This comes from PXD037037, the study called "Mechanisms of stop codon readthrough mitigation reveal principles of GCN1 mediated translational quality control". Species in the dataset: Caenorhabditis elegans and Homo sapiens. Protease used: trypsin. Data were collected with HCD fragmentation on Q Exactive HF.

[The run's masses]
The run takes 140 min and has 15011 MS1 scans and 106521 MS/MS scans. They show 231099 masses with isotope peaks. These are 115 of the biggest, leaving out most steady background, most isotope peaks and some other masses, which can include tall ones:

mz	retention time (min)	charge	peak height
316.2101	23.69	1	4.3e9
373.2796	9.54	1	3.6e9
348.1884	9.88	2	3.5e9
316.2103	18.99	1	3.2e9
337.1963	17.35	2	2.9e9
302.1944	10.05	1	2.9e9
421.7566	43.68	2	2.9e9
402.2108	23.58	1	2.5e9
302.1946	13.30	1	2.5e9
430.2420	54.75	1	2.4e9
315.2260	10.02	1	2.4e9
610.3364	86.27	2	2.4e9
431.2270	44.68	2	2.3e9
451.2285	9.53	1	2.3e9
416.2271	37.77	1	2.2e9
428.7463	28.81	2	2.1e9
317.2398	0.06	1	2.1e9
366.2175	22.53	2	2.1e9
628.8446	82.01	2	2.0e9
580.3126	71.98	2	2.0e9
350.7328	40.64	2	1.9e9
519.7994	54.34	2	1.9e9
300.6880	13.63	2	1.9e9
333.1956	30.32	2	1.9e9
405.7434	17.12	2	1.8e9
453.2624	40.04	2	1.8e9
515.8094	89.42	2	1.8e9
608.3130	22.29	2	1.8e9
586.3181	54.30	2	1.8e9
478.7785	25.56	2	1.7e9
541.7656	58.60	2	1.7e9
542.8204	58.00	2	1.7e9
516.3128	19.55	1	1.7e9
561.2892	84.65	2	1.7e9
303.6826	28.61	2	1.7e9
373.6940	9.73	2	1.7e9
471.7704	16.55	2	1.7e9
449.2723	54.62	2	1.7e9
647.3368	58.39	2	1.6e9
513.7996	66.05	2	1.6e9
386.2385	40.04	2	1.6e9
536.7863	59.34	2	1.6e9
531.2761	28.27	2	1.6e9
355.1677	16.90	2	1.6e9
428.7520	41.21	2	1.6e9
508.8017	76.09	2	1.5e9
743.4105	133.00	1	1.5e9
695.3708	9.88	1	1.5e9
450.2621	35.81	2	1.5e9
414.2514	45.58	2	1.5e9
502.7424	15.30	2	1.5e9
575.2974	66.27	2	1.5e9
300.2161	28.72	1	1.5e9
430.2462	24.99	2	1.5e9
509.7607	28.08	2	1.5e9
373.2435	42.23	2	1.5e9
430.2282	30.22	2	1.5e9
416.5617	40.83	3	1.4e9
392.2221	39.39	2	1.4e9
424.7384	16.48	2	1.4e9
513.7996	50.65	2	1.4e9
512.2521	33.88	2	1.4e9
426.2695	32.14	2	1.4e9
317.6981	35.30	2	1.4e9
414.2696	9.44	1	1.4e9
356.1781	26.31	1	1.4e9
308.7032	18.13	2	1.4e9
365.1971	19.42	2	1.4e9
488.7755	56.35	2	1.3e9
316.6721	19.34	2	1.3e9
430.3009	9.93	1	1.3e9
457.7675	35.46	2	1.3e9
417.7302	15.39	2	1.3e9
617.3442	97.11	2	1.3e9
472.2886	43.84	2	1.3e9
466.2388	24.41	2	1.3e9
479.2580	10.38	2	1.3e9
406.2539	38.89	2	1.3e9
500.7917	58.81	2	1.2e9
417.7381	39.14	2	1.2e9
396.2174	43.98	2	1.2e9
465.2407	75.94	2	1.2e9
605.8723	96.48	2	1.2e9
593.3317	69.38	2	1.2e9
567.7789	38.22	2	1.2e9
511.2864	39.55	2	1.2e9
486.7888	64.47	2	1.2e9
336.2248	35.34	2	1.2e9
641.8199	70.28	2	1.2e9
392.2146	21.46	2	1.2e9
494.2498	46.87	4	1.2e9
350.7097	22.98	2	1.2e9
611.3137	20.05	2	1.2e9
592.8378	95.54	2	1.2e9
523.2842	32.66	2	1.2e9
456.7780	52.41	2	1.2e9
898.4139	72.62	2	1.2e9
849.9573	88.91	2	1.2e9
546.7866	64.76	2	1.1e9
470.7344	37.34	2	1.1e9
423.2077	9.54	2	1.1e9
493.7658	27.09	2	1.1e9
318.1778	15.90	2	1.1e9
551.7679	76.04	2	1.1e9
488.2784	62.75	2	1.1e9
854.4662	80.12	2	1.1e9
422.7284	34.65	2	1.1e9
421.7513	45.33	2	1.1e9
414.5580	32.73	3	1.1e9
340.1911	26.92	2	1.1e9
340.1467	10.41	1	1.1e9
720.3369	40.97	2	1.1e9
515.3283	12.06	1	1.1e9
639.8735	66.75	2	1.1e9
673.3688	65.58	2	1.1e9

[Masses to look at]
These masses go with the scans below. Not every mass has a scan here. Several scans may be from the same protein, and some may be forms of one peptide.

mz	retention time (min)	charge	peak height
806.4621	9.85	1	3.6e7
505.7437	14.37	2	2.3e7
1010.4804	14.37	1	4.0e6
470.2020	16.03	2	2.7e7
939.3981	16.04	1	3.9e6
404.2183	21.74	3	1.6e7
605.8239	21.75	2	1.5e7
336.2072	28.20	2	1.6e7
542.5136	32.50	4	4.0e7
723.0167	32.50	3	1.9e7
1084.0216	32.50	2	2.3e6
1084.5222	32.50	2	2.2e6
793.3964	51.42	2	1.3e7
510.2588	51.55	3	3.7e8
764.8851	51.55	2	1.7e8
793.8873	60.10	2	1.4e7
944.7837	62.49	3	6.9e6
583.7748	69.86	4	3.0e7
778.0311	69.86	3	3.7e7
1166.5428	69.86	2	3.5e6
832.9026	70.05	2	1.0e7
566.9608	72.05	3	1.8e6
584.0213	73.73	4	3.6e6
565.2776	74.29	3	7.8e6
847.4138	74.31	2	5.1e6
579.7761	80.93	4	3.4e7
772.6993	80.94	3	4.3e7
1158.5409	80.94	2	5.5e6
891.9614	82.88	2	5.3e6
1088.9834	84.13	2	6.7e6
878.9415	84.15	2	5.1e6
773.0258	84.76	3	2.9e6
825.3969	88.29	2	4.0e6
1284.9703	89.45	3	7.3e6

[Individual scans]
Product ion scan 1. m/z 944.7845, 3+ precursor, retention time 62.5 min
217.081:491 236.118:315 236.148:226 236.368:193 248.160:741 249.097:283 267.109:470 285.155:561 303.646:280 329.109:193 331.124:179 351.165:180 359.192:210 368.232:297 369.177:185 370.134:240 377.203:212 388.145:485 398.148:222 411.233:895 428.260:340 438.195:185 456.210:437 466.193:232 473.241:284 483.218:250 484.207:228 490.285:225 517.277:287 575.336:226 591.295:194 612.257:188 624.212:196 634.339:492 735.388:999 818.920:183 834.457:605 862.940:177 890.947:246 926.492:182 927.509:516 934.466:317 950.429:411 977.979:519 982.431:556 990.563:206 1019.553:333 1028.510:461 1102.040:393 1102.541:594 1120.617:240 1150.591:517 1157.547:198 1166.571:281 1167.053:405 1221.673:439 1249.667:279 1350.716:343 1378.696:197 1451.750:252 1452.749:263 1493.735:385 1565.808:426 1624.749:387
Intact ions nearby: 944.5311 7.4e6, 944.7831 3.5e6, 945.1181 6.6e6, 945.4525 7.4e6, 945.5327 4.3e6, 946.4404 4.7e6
Annotated peaks:
  217.081 b2
  248.160 y2
  285.155 internal-NGL
  331.124 b3
  359.192 y3-H2O
  370.134 b4-H2O
  377.203 y3
  388.145 b4
  483.218 b5-H2O
  484.207 b5-NH3
  490.285 y4
  612.257 b6-H2O
  634.339 y6
  735.388 y7
  818.920 y15^2
  834.457 y8
  890.947 y17^2
  934.466 y18^2
  977.979 y19^2
  1028.510 y20^2
  1102.040 y21^2
  1102.541 y21^2 iso1
  1120.617 y10
  1157.547 y22-H2O^2
  1166.571 y22^2
  1221.673 y11
  1350.716 y12
  1451.750 y13
  1452.749 y13 iso1
  1565.808 y14
What it could be:
  SENGLEFTSSGSANTETTK(+57.02)VTGSLETK - more likely than not, 75%
  another sequence or form - less likely, 25%

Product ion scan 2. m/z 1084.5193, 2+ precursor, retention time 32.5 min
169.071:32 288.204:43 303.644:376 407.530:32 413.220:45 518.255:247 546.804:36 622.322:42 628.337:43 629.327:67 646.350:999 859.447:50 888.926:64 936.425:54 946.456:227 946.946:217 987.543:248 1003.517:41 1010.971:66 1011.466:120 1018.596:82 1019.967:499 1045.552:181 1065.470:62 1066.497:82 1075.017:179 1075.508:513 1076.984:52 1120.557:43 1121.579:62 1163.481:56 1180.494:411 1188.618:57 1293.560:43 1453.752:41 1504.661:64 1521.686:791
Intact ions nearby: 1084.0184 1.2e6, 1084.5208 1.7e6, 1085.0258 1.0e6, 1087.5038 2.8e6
Annotated peaks:
  413.220 b3
  628.337 y5-H2O
  629.327 y5-NH3
  646.350 y5
  888.926 b14^2
  936.425 b7
  946.456 b15^2
  987.543 y8
  1010.971 b16^2
  1011.466 b16^2 iso1
  1065.470 b8
  1075.017 precursor-H2O^2
  1075.508 precursor-NH3^2
  1163.481 b9-NH3
  1180.494 b9
  1293.560 b10
  1504.661 b12-NH3
  1521.686 b12
What it could be:
  RQQHQEEEDILDVRDEK with an M+1 precursor - almost certain, 99%

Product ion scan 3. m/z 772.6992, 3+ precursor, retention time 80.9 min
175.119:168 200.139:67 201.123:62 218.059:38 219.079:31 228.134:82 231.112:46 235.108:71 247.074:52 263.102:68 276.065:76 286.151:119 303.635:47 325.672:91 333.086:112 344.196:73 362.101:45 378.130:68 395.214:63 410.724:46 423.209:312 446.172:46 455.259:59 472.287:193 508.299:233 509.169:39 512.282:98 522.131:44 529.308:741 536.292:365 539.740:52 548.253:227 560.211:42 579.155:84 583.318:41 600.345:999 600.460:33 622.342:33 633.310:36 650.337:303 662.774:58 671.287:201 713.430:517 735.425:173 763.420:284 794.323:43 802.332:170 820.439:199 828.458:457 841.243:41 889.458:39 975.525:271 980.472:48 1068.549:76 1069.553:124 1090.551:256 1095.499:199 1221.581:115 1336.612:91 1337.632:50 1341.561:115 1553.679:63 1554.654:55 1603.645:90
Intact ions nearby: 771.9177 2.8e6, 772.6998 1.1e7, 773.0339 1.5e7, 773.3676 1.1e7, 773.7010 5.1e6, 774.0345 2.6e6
Annotated peaks:
  175.119 y1
  201.123 internal-SI
  218.059 internal-GC(+57.02)
  219.079 internal-DM-CO
  228.134 y4-NH3^2
  235.108 internal-DF-CO
  247.074 internal-DM
  263.102 internal-DF
  276.065 internal-C(+57.02)D
  286.151 b2
  325.672 b5^2
  333.086 internal-GC(+57.02)D
  362.101 internal-DMD
  378.130 internal-DFD
  395.214 a3
  410.724 b7^2
  423.209 b3
  446.172 internal-LGC(+57.02)D
  455.259 y4-NH3
  472.287 y4
  508.299 a4
  509.169 internal-DMDF
  512.282 y5-NH3
  522.131 internal-C(+57.02)DMD
  529.308 y5
  536.292 b4
  539.740 b9-NH3^2
  548.253 b9^2
  583.318 y6-NH3
  600.345 y6
  622.342 a5
  633.310 b5-NH3
  650.337 b5
  662.774 b11-NH3^2
  671.287 b11^2
  713.430 y7
  735.425 a6
  763.420 b6
  802.332 b13^2
  820.439 b7
  828.458 y8
  975.525 y9
  980.472 b8
  1090.551 y10
  1095.499 b9
  1221.581 y11
  1336.612 y12
  1341.561 b11
  1553.679 y14
What it could be:
  REHINLGC(+57.02)DMDFDIAGPSIR - almost certain, 99%

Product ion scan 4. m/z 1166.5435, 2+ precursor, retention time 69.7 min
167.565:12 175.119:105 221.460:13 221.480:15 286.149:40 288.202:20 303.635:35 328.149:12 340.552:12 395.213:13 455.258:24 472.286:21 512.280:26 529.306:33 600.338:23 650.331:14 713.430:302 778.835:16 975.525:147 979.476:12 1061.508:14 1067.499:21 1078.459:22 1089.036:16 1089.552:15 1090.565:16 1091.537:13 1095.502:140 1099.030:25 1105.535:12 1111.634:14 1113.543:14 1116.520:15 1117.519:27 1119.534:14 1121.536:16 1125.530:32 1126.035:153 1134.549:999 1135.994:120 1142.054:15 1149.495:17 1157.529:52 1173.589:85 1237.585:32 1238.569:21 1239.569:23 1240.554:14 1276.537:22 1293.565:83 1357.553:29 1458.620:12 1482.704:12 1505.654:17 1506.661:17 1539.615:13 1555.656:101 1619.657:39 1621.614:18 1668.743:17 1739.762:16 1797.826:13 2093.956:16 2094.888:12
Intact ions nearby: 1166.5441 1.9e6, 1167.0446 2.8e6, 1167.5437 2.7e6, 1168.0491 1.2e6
Relative to scan 3, this peptide measures about 16.00 Da heavier. Recurring here: scan 3's b9, y1, y4, y5, y6, y7, y9 and y10. Moved by the same mass: that scan's b11 to 1357.553, y11 to 1237.585.
Annotated peaks:
  175.119 y1
  286.149 b2
  288.202 y2
  395.213 a3
  455.258 y4-NH3
  472.286 y4
  512.280 y5-NH3
  529.306 y5
  600.338 y6
  650.331 b5
  713.430 y7
  975.525 y9
  1067.499 a9
  1078.459 b9-NH3
  1090.565 y10
  1095.502 b9
  1134.549 precursor-CH4SO^2
  1157.529 precursor-H2O^2
  1173.589 y11-CH4SO
  1237.585 y11
  1293.565 b11-CH4SO
  1357.553 b11
  1555.656 b13-CH4SO
  1619.657 b13
  1668.743 b14-CH4SO
  2093.956 b19-CH4SO
What it could be:
  REHINLGC(+57.02)DM(+15.99)DFDIAGPSIR - almost certain, 99%

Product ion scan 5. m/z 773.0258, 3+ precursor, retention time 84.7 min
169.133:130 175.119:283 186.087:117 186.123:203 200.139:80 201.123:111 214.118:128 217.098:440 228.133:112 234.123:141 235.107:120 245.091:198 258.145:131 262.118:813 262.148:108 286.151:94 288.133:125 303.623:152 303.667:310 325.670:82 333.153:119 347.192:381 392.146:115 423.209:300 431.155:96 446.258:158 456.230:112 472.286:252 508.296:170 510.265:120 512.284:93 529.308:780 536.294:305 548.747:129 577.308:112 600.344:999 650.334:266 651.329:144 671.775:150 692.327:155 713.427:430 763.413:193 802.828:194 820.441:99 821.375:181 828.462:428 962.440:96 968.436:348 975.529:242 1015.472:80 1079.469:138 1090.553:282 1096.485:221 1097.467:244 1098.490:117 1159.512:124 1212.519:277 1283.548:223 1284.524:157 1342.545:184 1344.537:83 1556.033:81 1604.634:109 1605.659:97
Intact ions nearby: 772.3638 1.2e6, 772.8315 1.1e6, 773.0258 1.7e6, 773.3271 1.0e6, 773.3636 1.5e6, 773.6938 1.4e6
Annotated peaks: no ion series assigned
What it could be: unknown

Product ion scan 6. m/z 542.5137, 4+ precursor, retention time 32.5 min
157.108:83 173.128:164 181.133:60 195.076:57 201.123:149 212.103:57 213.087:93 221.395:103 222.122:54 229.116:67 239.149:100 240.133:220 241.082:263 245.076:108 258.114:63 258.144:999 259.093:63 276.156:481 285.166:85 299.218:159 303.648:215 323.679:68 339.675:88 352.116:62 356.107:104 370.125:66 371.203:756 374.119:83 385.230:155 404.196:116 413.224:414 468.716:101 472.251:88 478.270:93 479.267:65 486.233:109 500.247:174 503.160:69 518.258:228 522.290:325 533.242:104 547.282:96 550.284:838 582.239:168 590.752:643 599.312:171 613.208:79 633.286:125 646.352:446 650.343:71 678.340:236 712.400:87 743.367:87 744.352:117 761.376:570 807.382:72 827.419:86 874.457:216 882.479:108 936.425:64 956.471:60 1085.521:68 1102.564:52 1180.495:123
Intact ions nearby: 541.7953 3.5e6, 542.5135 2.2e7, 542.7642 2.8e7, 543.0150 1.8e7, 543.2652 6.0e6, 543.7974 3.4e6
Annotated peaks:
  201.123 internal-DI-CO
  229.116 internal-DI
  241.082 internal-EE-H2O
  245.076 internal-ED
  258.144 y2-H2O
  259.093 internal-EE
  276.156 y2
  285.166 b2
  323.679 y5^2
  339.675 b5^2
  356.107 internal-EED-H2O
  371.203 internal-DVR
  374.119 internal-EED
  385.230 a3
  404.196 b6^2
  413.224 b3
  468.716 b7^2
  486.233 internal-DVRD
  500.247 internal-VRDE
  503.160 internal-EEED
  522.290 a4
  533.242 b8^2
  547.282 y4
  550.284 b4
  582.239 b9-NH3^2
  590.752 b9^2
  646.352 y5
  650.343 a5
  678.340 b5
  743.367 y6-H2O
  744.352 y6-NH3
  761.376 y6
  807.382 b6
  874.457 y7
  936.425 b7
  1102.564 y9
  1180.495 b9
What it could be:
  RQQHQEEEDILDVRDEK - almost certain, 99%

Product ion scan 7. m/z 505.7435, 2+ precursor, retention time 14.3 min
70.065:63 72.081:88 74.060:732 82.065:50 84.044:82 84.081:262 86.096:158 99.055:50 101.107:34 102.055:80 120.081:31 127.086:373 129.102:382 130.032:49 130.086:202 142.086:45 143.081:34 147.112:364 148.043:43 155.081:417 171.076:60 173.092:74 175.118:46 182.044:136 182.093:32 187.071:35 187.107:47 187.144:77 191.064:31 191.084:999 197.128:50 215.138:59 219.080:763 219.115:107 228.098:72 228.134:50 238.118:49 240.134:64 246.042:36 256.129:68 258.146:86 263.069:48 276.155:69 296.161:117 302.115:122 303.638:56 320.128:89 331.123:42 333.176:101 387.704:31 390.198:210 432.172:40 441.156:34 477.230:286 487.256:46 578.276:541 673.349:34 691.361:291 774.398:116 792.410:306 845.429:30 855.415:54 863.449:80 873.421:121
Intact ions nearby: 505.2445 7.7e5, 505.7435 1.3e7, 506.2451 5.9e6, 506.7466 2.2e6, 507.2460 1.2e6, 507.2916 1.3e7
Annotated peaks:
  74.060 imm(T)
  84.044 imm(E-H2O)
  84.081 imm(K-NH3)
  86.096 imm(L/I)
  101.107 imm(K)
  102.055 imm(E)
  129.102 y1-H2O
  130.086 y1-NH3
  147.112 y1
  155.081 b2-CH4SO
  173.092 internal-AT
  187.071 internal-GE
  187.144 internal-TL-CO
  191.084 a2
  197.128 internal-TL-H2O
  215.138 internal-TL
  219.080 b2
  256.129 b3-CH4SO
  258.146 y2-H2O
  276.155 y2
  302.115 b3-H2O
  320.128 b3
  331.123 internal-SGGE
  333.176 y3
  387.704 y8-H2O^2
  390.198 y4
  477.230 y5
  578.276 y6
  673.349 y7-H2O
  691.361 y7
  774.398 y8-H2O
  792.410 y8
  845.429 y9-H2O
  863.449 y9
What it could be:
  M(+15.99)ATLTSGGEK - almost certain, 99%

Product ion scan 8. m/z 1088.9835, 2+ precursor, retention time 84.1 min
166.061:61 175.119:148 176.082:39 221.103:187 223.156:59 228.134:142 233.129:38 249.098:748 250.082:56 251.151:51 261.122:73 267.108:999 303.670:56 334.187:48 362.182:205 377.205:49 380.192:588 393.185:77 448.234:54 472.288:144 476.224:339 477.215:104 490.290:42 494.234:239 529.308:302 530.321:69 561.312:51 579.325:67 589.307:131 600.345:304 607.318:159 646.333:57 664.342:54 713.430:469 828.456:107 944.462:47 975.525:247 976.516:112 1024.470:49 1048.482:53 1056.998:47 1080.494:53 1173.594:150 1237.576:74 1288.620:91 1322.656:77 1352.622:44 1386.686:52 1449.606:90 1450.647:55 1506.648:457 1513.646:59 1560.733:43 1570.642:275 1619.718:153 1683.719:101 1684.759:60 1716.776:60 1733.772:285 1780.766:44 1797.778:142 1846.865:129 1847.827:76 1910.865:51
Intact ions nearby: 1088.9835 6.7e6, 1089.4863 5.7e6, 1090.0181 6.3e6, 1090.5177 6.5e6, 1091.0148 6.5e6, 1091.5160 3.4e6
Annotated peaks: no ion series assigned
What it could be: unknown

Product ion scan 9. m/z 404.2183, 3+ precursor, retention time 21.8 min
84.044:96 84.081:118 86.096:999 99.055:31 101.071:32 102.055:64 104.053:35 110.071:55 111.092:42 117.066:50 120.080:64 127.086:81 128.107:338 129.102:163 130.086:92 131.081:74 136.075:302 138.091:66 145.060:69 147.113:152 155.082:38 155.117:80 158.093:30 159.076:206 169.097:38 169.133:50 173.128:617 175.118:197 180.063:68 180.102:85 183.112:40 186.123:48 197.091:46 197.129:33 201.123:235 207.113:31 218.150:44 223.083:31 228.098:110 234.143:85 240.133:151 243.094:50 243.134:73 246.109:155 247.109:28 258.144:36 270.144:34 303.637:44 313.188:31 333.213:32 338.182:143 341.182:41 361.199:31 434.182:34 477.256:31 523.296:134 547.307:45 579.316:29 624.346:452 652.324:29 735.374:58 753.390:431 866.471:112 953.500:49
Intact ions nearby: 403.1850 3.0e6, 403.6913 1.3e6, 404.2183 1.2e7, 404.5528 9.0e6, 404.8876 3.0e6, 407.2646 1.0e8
Annotated peaks:
  84.044 imm(E-H2O)
  86.096 imm(L/I)
  102.055 imm(E)
  117.066 internal-GS-CO
  131.081 internal-TG-CO
  136.075 imm(Y)
  145.060 internal-GS
  158.093 y1-NH3
  159.076 internal-TG
  173.128 a2
  175.118 y1
  183.112 b2-H2O
  201.123 b2
  228.098 internal-TGS-H2O
  240.133 b3-H2O
  243.134 internal-LE
  246.109 internal-TGS
  258.144 b3
  338.182 y2
  477.256 y7^2
  523.296 y3
  624.346 y4
  735.374 y5-H2O
  753.390 y5
  866.471 y6
  953.500 y7
What it could be:
  VTGSLETK(+57.02)YR - highly likely, 90%

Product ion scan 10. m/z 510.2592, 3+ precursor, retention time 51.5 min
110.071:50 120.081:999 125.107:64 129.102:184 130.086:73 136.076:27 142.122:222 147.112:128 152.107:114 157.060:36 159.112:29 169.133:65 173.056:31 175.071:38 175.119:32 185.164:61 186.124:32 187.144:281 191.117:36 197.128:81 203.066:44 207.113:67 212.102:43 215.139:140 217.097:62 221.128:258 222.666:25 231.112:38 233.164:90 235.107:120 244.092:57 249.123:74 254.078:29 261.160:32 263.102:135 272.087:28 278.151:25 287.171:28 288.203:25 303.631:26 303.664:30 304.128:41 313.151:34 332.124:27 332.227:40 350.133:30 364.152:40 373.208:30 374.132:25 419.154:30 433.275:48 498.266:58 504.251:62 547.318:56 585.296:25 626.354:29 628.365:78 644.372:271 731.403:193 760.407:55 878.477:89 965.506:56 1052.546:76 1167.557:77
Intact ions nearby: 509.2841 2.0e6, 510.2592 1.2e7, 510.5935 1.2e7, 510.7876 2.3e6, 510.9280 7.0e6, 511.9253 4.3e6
Annotated peaks:
  120.081 imm(F)
  129.102 y1-H2O
  130.086 y1-NH3
  147.112 y1
  157.060 internal-SS-H2O
  175.071 internal-SS
  186.124 internal-GK
  187.144 a2
  197.128 b2-H2O
  203.066 internal-DS
  207.113 internal-SF-CO
  212.102 internal-PN
  215.139 b2
  217.097 internal-SF-H2O
  221.128 internal-TF-CO
  231.112 internal-TF-H2O
  235.107 internal-SF
  249.123 internal-TF
  263.102 internal-FD
  287.171 internal-TGK
  313.151 internal-PNT
  332.124 internal-FDS-H2O
  332.227 y3
  350.133 internal-FDS
  364.152 internal-TFD
  433.275 y4
  498.266 internal-PNTGK
  504.251 precursor-H2O^3
  547.318 y5
  626.354 y6-H2O
  644.372 y6
  731.403 y7
  878.477 y8
  965.506 y9
  1052.546 y10
  1167.557 y11
What it could be:
  LTFDSSFSPNTGKK - almost certain, 99%

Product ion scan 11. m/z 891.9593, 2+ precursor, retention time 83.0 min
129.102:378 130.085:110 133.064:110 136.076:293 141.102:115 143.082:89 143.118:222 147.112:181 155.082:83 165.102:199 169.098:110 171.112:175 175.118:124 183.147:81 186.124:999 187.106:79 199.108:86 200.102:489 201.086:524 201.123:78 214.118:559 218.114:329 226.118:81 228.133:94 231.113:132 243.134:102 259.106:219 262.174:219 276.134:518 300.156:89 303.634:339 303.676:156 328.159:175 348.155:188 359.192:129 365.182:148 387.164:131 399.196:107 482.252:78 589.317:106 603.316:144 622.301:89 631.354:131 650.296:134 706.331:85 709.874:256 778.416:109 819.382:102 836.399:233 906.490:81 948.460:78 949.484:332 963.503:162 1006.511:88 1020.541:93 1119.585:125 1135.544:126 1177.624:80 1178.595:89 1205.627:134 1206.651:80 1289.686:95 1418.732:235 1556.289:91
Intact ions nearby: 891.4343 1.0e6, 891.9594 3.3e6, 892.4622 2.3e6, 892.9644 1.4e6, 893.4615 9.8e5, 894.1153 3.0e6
Annotated peaks:
  186.124 a2
  200.102 y2-H2O
  201.086 y2-NH3
  214.118 b2
  218.114 y2
  228.133 internal-GLG
  300.156 internal-GLE
  328.159 b3
  348.155 y3-NH3
  365.182 y3
  399.196 b4
  622.301 a7
  650.296 b7
  709.874 b14^2
  819.382 b8-NH3
  836.399 b8
  949.484 b9
  1006.511 b10
  1119.585 b11
  1289.686 b13
  1418.732 b14
What it could be:
  NVNAGGHK(+58.01)LGLGLEFQA - more likely than not, 75%
  another sequence or form - less likely, 25%

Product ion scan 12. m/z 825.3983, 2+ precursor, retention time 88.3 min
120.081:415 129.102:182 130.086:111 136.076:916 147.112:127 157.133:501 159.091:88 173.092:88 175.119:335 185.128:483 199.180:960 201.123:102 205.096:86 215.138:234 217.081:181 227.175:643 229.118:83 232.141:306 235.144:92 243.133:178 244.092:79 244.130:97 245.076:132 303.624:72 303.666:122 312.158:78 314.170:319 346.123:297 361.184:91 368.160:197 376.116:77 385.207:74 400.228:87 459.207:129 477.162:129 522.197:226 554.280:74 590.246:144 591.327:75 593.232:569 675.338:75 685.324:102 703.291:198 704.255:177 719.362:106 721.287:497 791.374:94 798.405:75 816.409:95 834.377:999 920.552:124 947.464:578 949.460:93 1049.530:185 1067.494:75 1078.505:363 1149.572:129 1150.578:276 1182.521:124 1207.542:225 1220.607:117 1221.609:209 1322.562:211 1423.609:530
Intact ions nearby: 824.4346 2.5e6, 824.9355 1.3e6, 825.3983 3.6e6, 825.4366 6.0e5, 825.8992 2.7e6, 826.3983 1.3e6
Annotated peaks: no ion series assigned
What it could be: no peptide assigned

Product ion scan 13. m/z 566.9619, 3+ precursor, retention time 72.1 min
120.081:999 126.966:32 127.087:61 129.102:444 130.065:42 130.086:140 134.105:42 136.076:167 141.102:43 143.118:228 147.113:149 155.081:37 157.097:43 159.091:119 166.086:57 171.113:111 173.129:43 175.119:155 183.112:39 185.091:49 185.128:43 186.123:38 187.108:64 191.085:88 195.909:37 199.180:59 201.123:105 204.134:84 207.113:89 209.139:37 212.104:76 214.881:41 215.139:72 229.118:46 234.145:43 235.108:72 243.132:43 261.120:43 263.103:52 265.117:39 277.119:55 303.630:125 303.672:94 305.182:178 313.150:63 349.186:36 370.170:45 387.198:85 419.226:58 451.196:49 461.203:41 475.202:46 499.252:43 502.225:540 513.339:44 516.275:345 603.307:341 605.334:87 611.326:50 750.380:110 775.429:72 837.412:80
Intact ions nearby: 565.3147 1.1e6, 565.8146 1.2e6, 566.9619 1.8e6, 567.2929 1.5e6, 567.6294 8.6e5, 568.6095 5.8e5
Annotated peaks:
  120.081 imm(F)
  129.102 y1-H2O
  130.086 y1-NH3
  141.102 b3-H2O^2
  143.118 a2
  147.113 y1
  157.097 internal-SP-CO
  171.113 b2
  185.091 internal-SP
  186.123 y2-H2O
  187.108 y2-NH3
  204.134 y2
  207.113 internal-SF-CO
  212.104 internal-PN
  215.139 internal-LT
  235.108 internal-SF
  263.103 internal-FD
  305.182 y3
  313.150 internal-PNT
  370.170 internal-PNTG
  419.226 y4
  499.252 y5-NH3
  513.339 b5
  516.275 y5
  603.307 y6
  750.380 y7
  775.429 b7
  837.412 y8
What it could be:
  GLKLTFDSSFSPNTGK - almost certain, 99%

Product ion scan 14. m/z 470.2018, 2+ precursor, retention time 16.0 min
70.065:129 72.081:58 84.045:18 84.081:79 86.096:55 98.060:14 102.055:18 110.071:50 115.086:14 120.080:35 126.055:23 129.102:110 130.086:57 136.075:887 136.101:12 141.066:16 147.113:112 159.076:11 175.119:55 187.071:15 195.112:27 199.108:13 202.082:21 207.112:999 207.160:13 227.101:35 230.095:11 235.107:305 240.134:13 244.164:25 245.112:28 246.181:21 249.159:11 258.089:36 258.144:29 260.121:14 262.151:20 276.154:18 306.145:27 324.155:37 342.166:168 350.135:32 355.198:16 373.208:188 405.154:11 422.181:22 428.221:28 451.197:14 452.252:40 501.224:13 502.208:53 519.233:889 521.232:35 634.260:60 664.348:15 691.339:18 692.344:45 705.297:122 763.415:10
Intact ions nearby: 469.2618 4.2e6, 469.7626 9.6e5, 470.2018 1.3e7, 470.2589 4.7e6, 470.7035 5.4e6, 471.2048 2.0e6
Annotated peaks:
  70.065 imm(P)
  136.075 imm(Y)
  159.076 internal-AD-CO
  175.119 y1
  187.071 internal-AD
  207.112 a2
  230.095 internal-PC(+57.02)-CO
  235.107 b2
  258.089 internal-PC(+57.02)
  260.121 y4^2
  262.151 y2
  306.145 b3
  350.135 internal-YAD
  405.154 y3-NH3
  422.181 y3
  501.224 y4-H2O
  502.208 y4-NH3
  519.233 y4
  634.260 y5
  705.297 y6
What it could be:
  AYADPC(+57.02)SR - almost certain, 99%

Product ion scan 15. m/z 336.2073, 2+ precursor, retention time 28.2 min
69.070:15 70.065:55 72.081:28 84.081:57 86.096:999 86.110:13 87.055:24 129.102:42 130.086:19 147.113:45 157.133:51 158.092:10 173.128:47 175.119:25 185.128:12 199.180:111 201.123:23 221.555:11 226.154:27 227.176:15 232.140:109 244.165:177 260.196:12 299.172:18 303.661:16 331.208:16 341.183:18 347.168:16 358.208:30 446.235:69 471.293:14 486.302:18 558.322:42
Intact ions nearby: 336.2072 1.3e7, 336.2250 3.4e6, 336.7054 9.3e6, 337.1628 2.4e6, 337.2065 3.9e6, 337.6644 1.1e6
Annotated peaks:
  70.065 imm(P)
  72.081 imm(V)
  84.081 imm(K-NH3)
  86.096 imm(L/I)
  129.102 y1-H2O
  130.086 y1-NH3
  147.113 y1
  173.128 a2
  201.123 b2
  226.154 y2-H2O
  244.165 y2
  471.293 y5
  558.322 y6
What it could be:
  LSGVAPK - about even, 60%
  another sequence or form - about even, 40%

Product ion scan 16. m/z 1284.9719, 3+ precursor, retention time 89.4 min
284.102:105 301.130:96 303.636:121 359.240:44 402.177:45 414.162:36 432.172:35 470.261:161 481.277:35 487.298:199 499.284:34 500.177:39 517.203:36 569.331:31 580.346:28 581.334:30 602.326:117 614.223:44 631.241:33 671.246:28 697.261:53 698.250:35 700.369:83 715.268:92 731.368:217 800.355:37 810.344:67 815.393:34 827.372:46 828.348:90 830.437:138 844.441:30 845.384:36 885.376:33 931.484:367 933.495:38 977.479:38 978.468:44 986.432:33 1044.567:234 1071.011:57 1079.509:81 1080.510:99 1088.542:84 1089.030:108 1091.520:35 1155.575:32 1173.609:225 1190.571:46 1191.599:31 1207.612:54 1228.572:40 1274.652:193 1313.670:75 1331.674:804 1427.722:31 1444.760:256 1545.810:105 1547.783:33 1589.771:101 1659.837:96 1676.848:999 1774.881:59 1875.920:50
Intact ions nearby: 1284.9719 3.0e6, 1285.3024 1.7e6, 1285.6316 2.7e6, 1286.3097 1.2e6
Annotated peaks:
  301.130 internal-WN
  359.240 y3
  402.177 internal-WNT
  432.172 internal-TDNT
  487.298 y4
  517.203 internal-WNTD
  602.326 y5
  731.368 y6
  830.437 y7
  931.484 y8
  1044.567 y9
  1173.609 y10
  1274.652 y11
  1313.670 y12-H2O
  1331.674 y12
  1427.722 y13-NH3
  1444.760 y13
  1545.810 y14
  1659.837 y15
  1774.881 y16
  1875.920 y17
What it could be:
  YRWTEYGLTFTEKWNTDNTLGTEITVEDQLAR with an M+2 precursor - more likely than not, 80%
  YRWTEYGLTFTEKWN(+0.98)TDNTLGTEITVEDQLAR with an M+1 precursor - less likely, 10%
The 1 Da shift has two readings: isotope or deamidation.

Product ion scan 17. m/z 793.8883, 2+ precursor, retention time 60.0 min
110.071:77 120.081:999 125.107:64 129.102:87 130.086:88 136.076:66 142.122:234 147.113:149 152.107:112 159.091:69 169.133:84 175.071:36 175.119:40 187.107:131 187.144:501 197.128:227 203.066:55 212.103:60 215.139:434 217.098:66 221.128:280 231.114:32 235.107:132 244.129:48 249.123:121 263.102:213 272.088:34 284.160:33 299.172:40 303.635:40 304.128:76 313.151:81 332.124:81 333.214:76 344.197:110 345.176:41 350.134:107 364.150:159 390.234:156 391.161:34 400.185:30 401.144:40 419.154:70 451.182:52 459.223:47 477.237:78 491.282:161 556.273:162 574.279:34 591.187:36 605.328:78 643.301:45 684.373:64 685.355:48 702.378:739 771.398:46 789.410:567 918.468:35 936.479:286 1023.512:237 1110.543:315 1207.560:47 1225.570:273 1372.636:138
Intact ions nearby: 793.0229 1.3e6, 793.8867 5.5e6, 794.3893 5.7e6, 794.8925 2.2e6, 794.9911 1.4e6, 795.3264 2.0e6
Compared with scan 10, the neutral mass is about 58.01 Da heavier. Shared peaks include scan 10's b2 and y1. Moved by the same mass: scan 10's y3 to 390.234, y4 to 491.282, y5 to 605.328, y6 to 702.378, y7 to 789.410.
Annotated peaks:
  120.081 imm(F)
  129.102 y1-H2O
  130.086 y1-NH3
  147.113 y1
  175.071 internal-SS
  187.144 a2
  197.128 b2-H2O
  203.066 internal-DS
  212.103 internal-PN
  215.139 b2
  217.098 internal-SF-H2O
  221.128 internal-TF-CO
  231.114 internal-TF-H2O
  235.107 internal-SF
  244.129 internal-GK(+58.01)
  249.123 internal-TF
  263.102 internal-FD
  313.151 internal-PNT
  332.124 internal-FDS-H2O
  333.214 y2
  344.197 b3-H2O
  345.176 internal-TGK(+58.01)
  350.134 internal-FDS
  364.150 internal-TFD
  390.234 y3
  400.185 internal-SPNT
  451.182 internal-TFDS
  459.223 b4-H2O
  477.237 b4
  491.282 y4
  556.273 internal-PNTGK(+58.01)
  605.328 y5
  684.373 y6-H2O
  685.355 y6-NH3
  702.378 y6
  771.398 y7-H2O
  789.410 y7
  918.468 y8-H2O
  936.479 y8
  1023.512 y9
  1110.543 y10
  1207.560 y11-H2O
  1225.570 y11
  1372.636 y12
What it could be:
  LTFDSSFSPNTGK(+58.01)K - more likely than not, 75%
  another sequence or form - less likely, 25%

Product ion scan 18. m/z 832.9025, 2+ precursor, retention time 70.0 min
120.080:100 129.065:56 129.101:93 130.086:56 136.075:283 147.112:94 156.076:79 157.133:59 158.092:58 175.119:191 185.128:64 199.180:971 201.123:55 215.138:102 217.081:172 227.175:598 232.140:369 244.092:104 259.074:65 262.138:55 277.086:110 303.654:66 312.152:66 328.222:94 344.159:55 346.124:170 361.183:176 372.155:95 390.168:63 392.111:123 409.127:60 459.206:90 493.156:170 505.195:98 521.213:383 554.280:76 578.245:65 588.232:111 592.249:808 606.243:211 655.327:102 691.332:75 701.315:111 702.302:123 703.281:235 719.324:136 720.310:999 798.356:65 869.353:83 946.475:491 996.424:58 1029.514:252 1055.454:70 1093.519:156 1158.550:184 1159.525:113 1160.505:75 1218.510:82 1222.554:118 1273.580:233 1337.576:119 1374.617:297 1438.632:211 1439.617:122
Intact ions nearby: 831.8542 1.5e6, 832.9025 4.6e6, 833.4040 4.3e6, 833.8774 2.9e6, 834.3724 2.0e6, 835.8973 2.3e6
Annotated peaks:
  158.092 y1-NH3
  175.119 y1
  199.180 a2
  215.138 internal-LT
  217.081 internal-TD
  227.175 b2
  232.140 y2
  259.074 internal-EM(+15.99)-H2O
  277.086 internal-EM(+15.99)
  328.222 b3
  344.159 y3-NH3
  346.124 internal-TDE
  361.183 y3
  372.155 internal-EM(+15.99)L-H2O
  390.168 internal-EM(+15.99)L
  392.111 internal-DEM(+15.99)
  459.206 internal-LTDE
  493.156 internal-TDEM(+15.99)
  505.195 internal-DEM(+15.99)L
  521.213 y4
  554.280 b5-H2O
  592.249 y5
  655.327 b6-CH4SO
  691.332 a6
  701.315 b6-H2O
  702.302 y6-H2O
  703.281 y6-NH3
  719.324 b6
  720.310 y6
  946.475 y8
  1029.514 y9-CH4SO
  1093.519 y9
  1158.550 y10-CH4SO
  1222.554 y10
  1273.580 y11-CH4SO
  1337.576 y11
  1438.632 y12
What it could be:
  ILTDEM(+15.99)LLQAC(+57.02)EGR - almost certain, 99%

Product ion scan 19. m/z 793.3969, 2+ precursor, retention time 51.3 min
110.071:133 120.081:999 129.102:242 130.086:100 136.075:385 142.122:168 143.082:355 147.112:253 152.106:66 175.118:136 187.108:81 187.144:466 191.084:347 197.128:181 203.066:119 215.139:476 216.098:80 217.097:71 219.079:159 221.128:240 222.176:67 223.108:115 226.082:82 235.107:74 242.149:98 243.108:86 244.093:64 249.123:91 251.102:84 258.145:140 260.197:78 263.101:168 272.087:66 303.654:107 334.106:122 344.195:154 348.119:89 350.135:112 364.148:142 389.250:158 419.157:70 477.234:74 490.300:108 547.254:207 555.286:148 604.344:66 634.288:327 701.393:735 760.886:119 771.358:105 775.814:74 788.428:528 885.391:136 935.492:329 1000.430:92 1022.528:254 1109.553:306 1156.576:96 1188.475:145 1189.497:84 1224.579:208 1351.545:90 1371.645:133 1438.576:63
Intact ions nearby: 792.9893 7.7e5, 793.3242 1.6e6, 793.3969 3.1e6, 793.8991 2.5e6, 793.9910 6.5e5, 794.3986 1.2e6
Relative to scan 10, the neutral mass is about 57.02 Da heavier. Shared peaks include that scan's b2 and y1. Moved by the same mass: that scan's y3 to 389.250, y4 to 490.300, y5 to 604.344, y6 to 701.393, y7 to 788.428.
Annotated peaks:
  120.081 imm(F)
  129.102 y1-H2O
  130.086 y1-NH3
  147.112 y1
  187.144 a2
  197.128 b2-H2O
  203.066 internal-DS
  215.139 b2
  216.098 internal-NT
  217.097 internal-SF-H2O
  221.128 internal-TF-CO
  235.107 internal-SF
  249.123 internal-TF
  263.101 internal-FD
  344.195 b3-H2O
  350.135 internal-FDS
  364.148 internal-TFD
  389.250 y3
  477.234 b4
  490.300 y4
  555.286 y10^2
  604.344 y5
  701.393 y6
  788.428 y7
  885.391 b8
  935.492 y8
  1022.528 y9
  1109.553 y10
  1224.579 y11
  1371.645 y12
What it could be:
  LTFDSSFSPNTGK(+57.02)K - more likely than not, 75%
  another sequence or form - less likely, 25%

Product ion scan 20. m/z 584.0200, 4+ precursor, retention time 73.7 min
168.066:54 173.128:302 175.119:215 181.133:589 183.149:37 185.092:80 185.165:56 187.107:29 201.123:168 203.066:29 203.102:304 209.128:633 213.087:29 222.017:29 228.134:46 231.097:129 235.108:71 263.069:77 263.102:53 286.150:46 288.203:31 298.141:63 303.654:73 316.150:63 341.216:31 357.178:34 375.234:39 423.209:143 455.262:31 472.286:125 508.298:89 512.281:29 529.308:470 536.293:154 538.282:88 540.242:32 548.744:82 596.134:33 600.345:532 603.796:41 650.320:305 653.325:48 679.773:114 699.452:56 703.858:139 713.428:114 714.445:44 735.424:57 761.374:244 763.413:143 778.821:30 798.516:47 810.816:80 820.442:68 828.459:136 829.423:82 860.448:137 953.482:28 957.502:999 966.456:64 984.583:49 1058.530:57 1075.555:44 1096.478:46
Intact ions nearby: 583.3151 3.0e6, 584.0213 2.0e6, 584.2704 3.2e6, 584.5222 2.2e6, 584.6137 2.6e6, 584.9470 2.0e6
Annotated peaks:
  173.128 internal-SI-CO
  175.119 y1
  185.092 internal-PS
  201.123 internal-SI
  203.102 b3-H2O^2
  228.134 y4-NH3^2
  235.108 internal-DF-CO
  263.069 internal-DM(+15.99)
  263.102 internal-DF
  286.150 b2
  288.203 y2
  357.178 internal-DIAG
  375.234 y3
  423.209 b3
  455.262 y4-NH3
  472.286 y4
  508.298 a4
  512.281 y5-NH3
  529.308 y5
  536.293 b4
  548.744 b9^2
  600.345 y6
  679.773 b11^2
  713.428 y7
  810.816 b13^2
  828.459 y8
  1096.478 b9
What it could be:
  REHIN(+0.98)LGC(+57.02)DM(+15.99)DFDIAGPSIR - less likely, 30%
  another sequence or form - more likely than not, 70%

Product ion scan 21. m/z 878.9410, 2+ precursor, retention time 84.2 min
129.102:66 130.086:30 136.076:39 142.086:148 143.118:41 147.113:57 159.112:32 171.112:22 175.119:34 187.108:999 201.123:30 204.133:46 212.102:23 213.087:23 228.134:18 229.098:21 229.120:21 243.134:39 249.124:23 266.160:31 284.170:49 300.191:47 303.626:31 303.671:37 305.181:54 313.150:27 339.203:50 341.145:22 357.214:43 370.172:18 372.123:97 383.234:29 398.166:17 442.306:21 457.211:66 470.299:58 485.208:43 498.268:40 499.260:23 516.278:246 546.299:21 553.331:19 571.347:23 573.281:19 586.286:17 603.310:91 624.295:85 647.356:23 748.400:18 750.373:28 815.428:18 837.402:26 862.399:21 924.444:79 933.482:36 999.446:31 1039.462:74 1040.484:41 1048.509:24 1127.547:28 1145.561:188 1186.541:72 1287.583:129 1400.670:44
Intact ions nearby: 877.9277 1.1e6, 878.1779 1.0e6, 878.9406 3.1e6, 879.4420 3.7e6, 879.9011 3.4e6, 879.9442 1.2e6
Against scan 13, this peptide measures about 58.00 Da heavier. The peaks in common include that scan's b2, y1, y2, y3, y5, y6, y7 and y8. Shifted by that mass: scan 13's b5 to 571.347.
Annotated peaks:
  129.102 y1-H2O
  130.086 y1-NH3
  143.118 a2
  147.113 y1
  171.112 b2
  187.108 y2-NH3
  204.133 y2
  212.102 internal-PN
  249.124 internal-TF
  300.191 internal-LK(+58.01)
  305.181 y3
  313.150 internal-PNT
  339.203 b3-H2O
  357.214 b3
  370.172 internal-PNTG
  442.306 a4
  470.299 b4
  498.268 y5-H2O
  499.260 y5-NH3
  516.278 y5
  553.331 b5-H2O
  571.347 b5
  586.286 y6-NH3
  603.310 y6
  750.373 y7
  815.428 b7-H2O
  837.402 y8
  924.444 y9
  1039.462 y10
  1186.541 y11
  1287.583 y12
  1400.670 y13
What it could be:
  GLK(+58.01)LTFDSSFSPNTGK - more likely than not, 70%
  another sequence or form - less likely, 30%

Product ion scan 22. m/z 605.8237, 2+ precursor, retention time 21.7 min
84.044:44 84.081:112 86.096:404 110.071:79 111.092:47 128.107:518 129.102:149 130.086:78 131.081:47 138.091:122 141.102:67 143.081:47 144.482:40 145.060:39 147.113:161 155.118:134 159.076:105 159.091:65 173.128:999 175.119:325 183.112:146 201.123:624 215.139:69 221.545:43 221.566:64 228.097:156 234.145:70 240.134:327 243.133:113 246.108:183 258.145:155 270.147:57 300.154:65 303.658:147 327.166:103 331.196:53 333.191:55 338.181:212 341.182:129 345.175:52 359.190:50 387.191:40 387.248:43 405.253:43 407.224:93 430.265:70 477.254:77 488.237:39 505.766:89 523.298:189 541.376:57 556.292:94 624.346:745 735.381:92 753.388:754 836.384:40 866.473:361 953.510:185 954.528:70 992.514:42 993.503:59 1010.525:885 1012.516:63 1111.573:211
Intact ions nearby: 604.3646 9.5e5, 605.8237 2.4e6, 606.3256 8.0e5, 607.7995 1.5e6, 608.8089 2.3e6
Same neutral mass as scan 9, at another charge and at about the same time. Shared peaks include that scan's y1, y2, y3, y4, y5, y6, y7 and y7^2.
Annotated peaks:
  84.044 imm(E-H2O)
  86.096 imm(L/I)
  131.081 internal-TG-CO
  145.060 internal-GS
  159.076 internal-TG
  173.128 a2
  175.119 y1
  183.112 b2-H2O
  201.123 b2
  215.139 internal-LE-CO
  228.097 internal-TGS-H2O
  240.134 b3-H2O
  243.133 internal-LE
  246.108 internal-TGS
  258.145 b3
  327.166 b4-H2O
  338.181 y2
  345.175 b4
  359.190 internal-TGSL
  477.254 y7^2
  505.766 y8^2
  523.298 y3
  556.292 y9^2
  624.346 y4
  735.381 y5-H2O
  753.388 y5
  866.473 y6
  953.510 y7
  992.514 y8-H2O
  993.503 y8-NH3
  1010.525 y8
  1111.573 y9
What it could be:
  VTGSLETK(+57.02)YR - highly likely, 90%

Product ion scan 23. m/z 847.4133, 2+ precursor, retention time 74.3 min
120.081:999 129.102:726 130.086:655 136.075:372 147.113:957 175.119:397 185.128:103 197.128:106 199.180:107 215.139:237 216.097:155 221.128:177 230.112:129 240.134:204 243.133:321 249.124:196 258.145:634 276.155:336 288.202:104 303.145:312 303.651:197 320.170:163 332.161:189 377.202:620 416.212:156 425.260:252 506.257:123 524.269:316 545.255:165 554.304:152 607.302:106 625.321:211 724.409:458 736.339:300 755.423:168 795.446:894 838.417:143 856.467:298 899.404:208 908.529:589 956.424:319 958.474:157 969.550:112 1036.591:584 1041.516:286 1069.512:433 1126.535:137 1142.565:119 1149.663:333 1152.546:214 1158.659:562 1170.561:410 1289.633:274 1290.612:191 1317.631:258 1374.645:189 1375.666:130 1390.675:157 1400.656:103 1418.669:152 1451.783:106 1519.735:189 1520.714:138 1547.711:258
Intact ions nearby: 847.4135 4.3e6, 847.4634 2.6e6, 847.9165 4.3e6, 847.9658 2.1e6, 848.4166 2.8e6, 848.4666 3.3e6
Annotated peaks:
  120.081 imm(F)
  129.102 y1-H2O
  130.086 y1-NH3
  136.075 imm(Y)
  147.113 y1
  197.128 internal-LT-H2O
  215.139 internal-LT
  221.128 internal-TF-CO
  249.124 internal-TF
  258.145 y2-H2O
  276.155 y2
  303.145 b2-NH3
  320.170 b2
  377.202 y3
  506.257 b3
  524.269 y4
  607.302 b4
  625.321 y5
  736.339 b5
  838.417 precursor-H2O^2
  899.404 b6
  956.424 b7
  958.474 y8
  1041.516 a8
  1069.512 b8
  1142.565 a9
  1152.546 b9-H2O
  1170.561 b9
  1289.633 a10
  1317.631 b10
  1374.645 y11
  1390.675 a11
  1400.656 b11-H2O
  1418.669 b11
  1547.711 b12
What it could be:
  YRWTEYGLTFTEK - almost certain, 99%

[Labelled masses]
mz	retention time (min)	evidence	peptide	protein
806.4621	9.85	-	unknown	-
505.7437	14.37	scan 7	M(+15.99)ATLTSGGEK	GPATCH4
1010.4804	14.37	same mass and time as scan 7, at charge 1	M(+15.99)ATLTSGGEK	GPATCH4
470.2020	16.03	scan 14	AYADPC(+57.02)SR	GPATCH4
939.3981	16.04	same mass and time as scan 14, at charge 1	AYADPC(+57.02)SR	GPATCH4
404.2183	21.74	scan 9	VTGSLETK(+57.02)YR	VDAC1
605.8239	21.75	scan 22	VTGSLETK(+57.02)YR	VDAC1
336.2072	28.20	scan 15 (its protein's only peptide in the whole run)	LSGVAPK (uncertain)	C2H2-type domain-containing protein (Q22677), if the peptide is right (rests on one peptide)
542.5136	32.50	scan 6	RQQHQEEEDILDVRDEK	GPATCH4
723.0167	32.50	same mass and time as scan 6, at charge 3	RQQHQEEEDILDVRDEK	GPATCH4
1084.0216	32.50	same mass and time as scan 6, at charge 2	RQQHQEEEDILDVRDEK	GPATCH4
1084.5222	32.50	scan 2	RQQHQEEEDILDVRDEK with an M+1 precursor	GPATCH4
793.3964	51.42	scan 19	LTFDSSFSPNTGK(+57.02)K (uncertain)	VDAC1, if the peptide is right
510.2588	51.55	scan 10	LTFDSSFSPNTGKK	VDAC1
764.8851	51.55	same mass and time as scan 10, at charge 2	LTFDSSFSPNTGKK	VDAC1
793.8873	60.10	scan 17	LTFDSSFSPNTGK(+58.01)K (uncertain)	VDAC1, if the peptide is right
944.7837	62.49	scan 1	SENGLEFTSSGSANTETTK(+57.02)VTGSLETK (uncertain)	VDAC1, if the peptide is right
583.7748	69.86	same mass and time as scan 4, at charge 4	REHINLGC(+57.02)DM(+15.99)DFDIAGPSIR	VDAC1
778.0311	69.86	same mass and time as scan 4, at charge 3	REHINLGC(+57.02)DM(+15.99)DFDIAGPSIR	VDAC1
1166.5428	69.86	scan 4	REHINLGC(+57.02)DM(+15.99)DFDIAGPSIR	VDAC1
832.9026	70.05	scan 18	ILTDEM(+15.99)LLQAC(+57.02)EGR	GPATCH4
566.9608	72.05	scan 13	GLKLTFDSSFSPNTGK	VDAC1
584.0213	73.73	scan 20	REHIN(+0.98)LGC(+57.02)DM(+15.99)DFDIAGPSIR (only a guess)	VDAC1, if the peptide is right
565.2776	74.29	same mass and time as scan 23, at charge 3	YRWTEYGLTFTEK	VDAC1
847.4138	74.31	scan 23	YRWTEYGLTFTEK	VDAC1
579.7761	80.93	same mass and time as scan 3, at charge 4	REHINLGC(+57.02)DMDFDIAGPSIR	VDAC1
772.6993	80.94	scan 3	REHINLGC(+57.02)DMDFDIAGPSIR	VDAC1
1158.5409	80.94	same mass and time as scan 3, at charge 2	REHINLGC(+57.02)DMDFDIAGPSIR	VDAC1
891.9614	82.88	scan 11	NVNAGGHK(+58.01)LGLGLEFQA (uncertain)	VDAC1, if the peptide is right
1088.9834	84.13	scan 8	unknown	-
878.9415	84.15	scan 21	GLK(+58.01)LTFDSSFSPNTGK (uncertain)	VDAC1, if the peptide is right
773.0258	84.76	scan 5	unknown	-
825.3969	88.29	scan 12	unknown	-
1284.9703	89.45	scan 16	YRWTEYGLTFTEKWNTDNTLGTEITVEDQLAR with an M+2 precursor (uncertain)	VDAC1

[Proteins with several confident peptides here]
- Scans 2, 6, 7, 14 and 18: 4 peptides of G patch domain-containing protein 4 (GPATCH4, Q5T3I0, Homo sapiens). These scans cover residues 112-121, 142-155, 328-335 and 382-398 of its 446 residues.
- Scans 3, 4, 9, 10, 13, 16, 22 and 23: 6 peptides of Non-selective voltage-gated ion channel VDAC1 (VDAC1, P21796, Homo sapiens). These scans cover residues 54-110 and 120-139 of its 283 residues. Scans 1, 11, 17, 19, 20 and 21 may belong here too.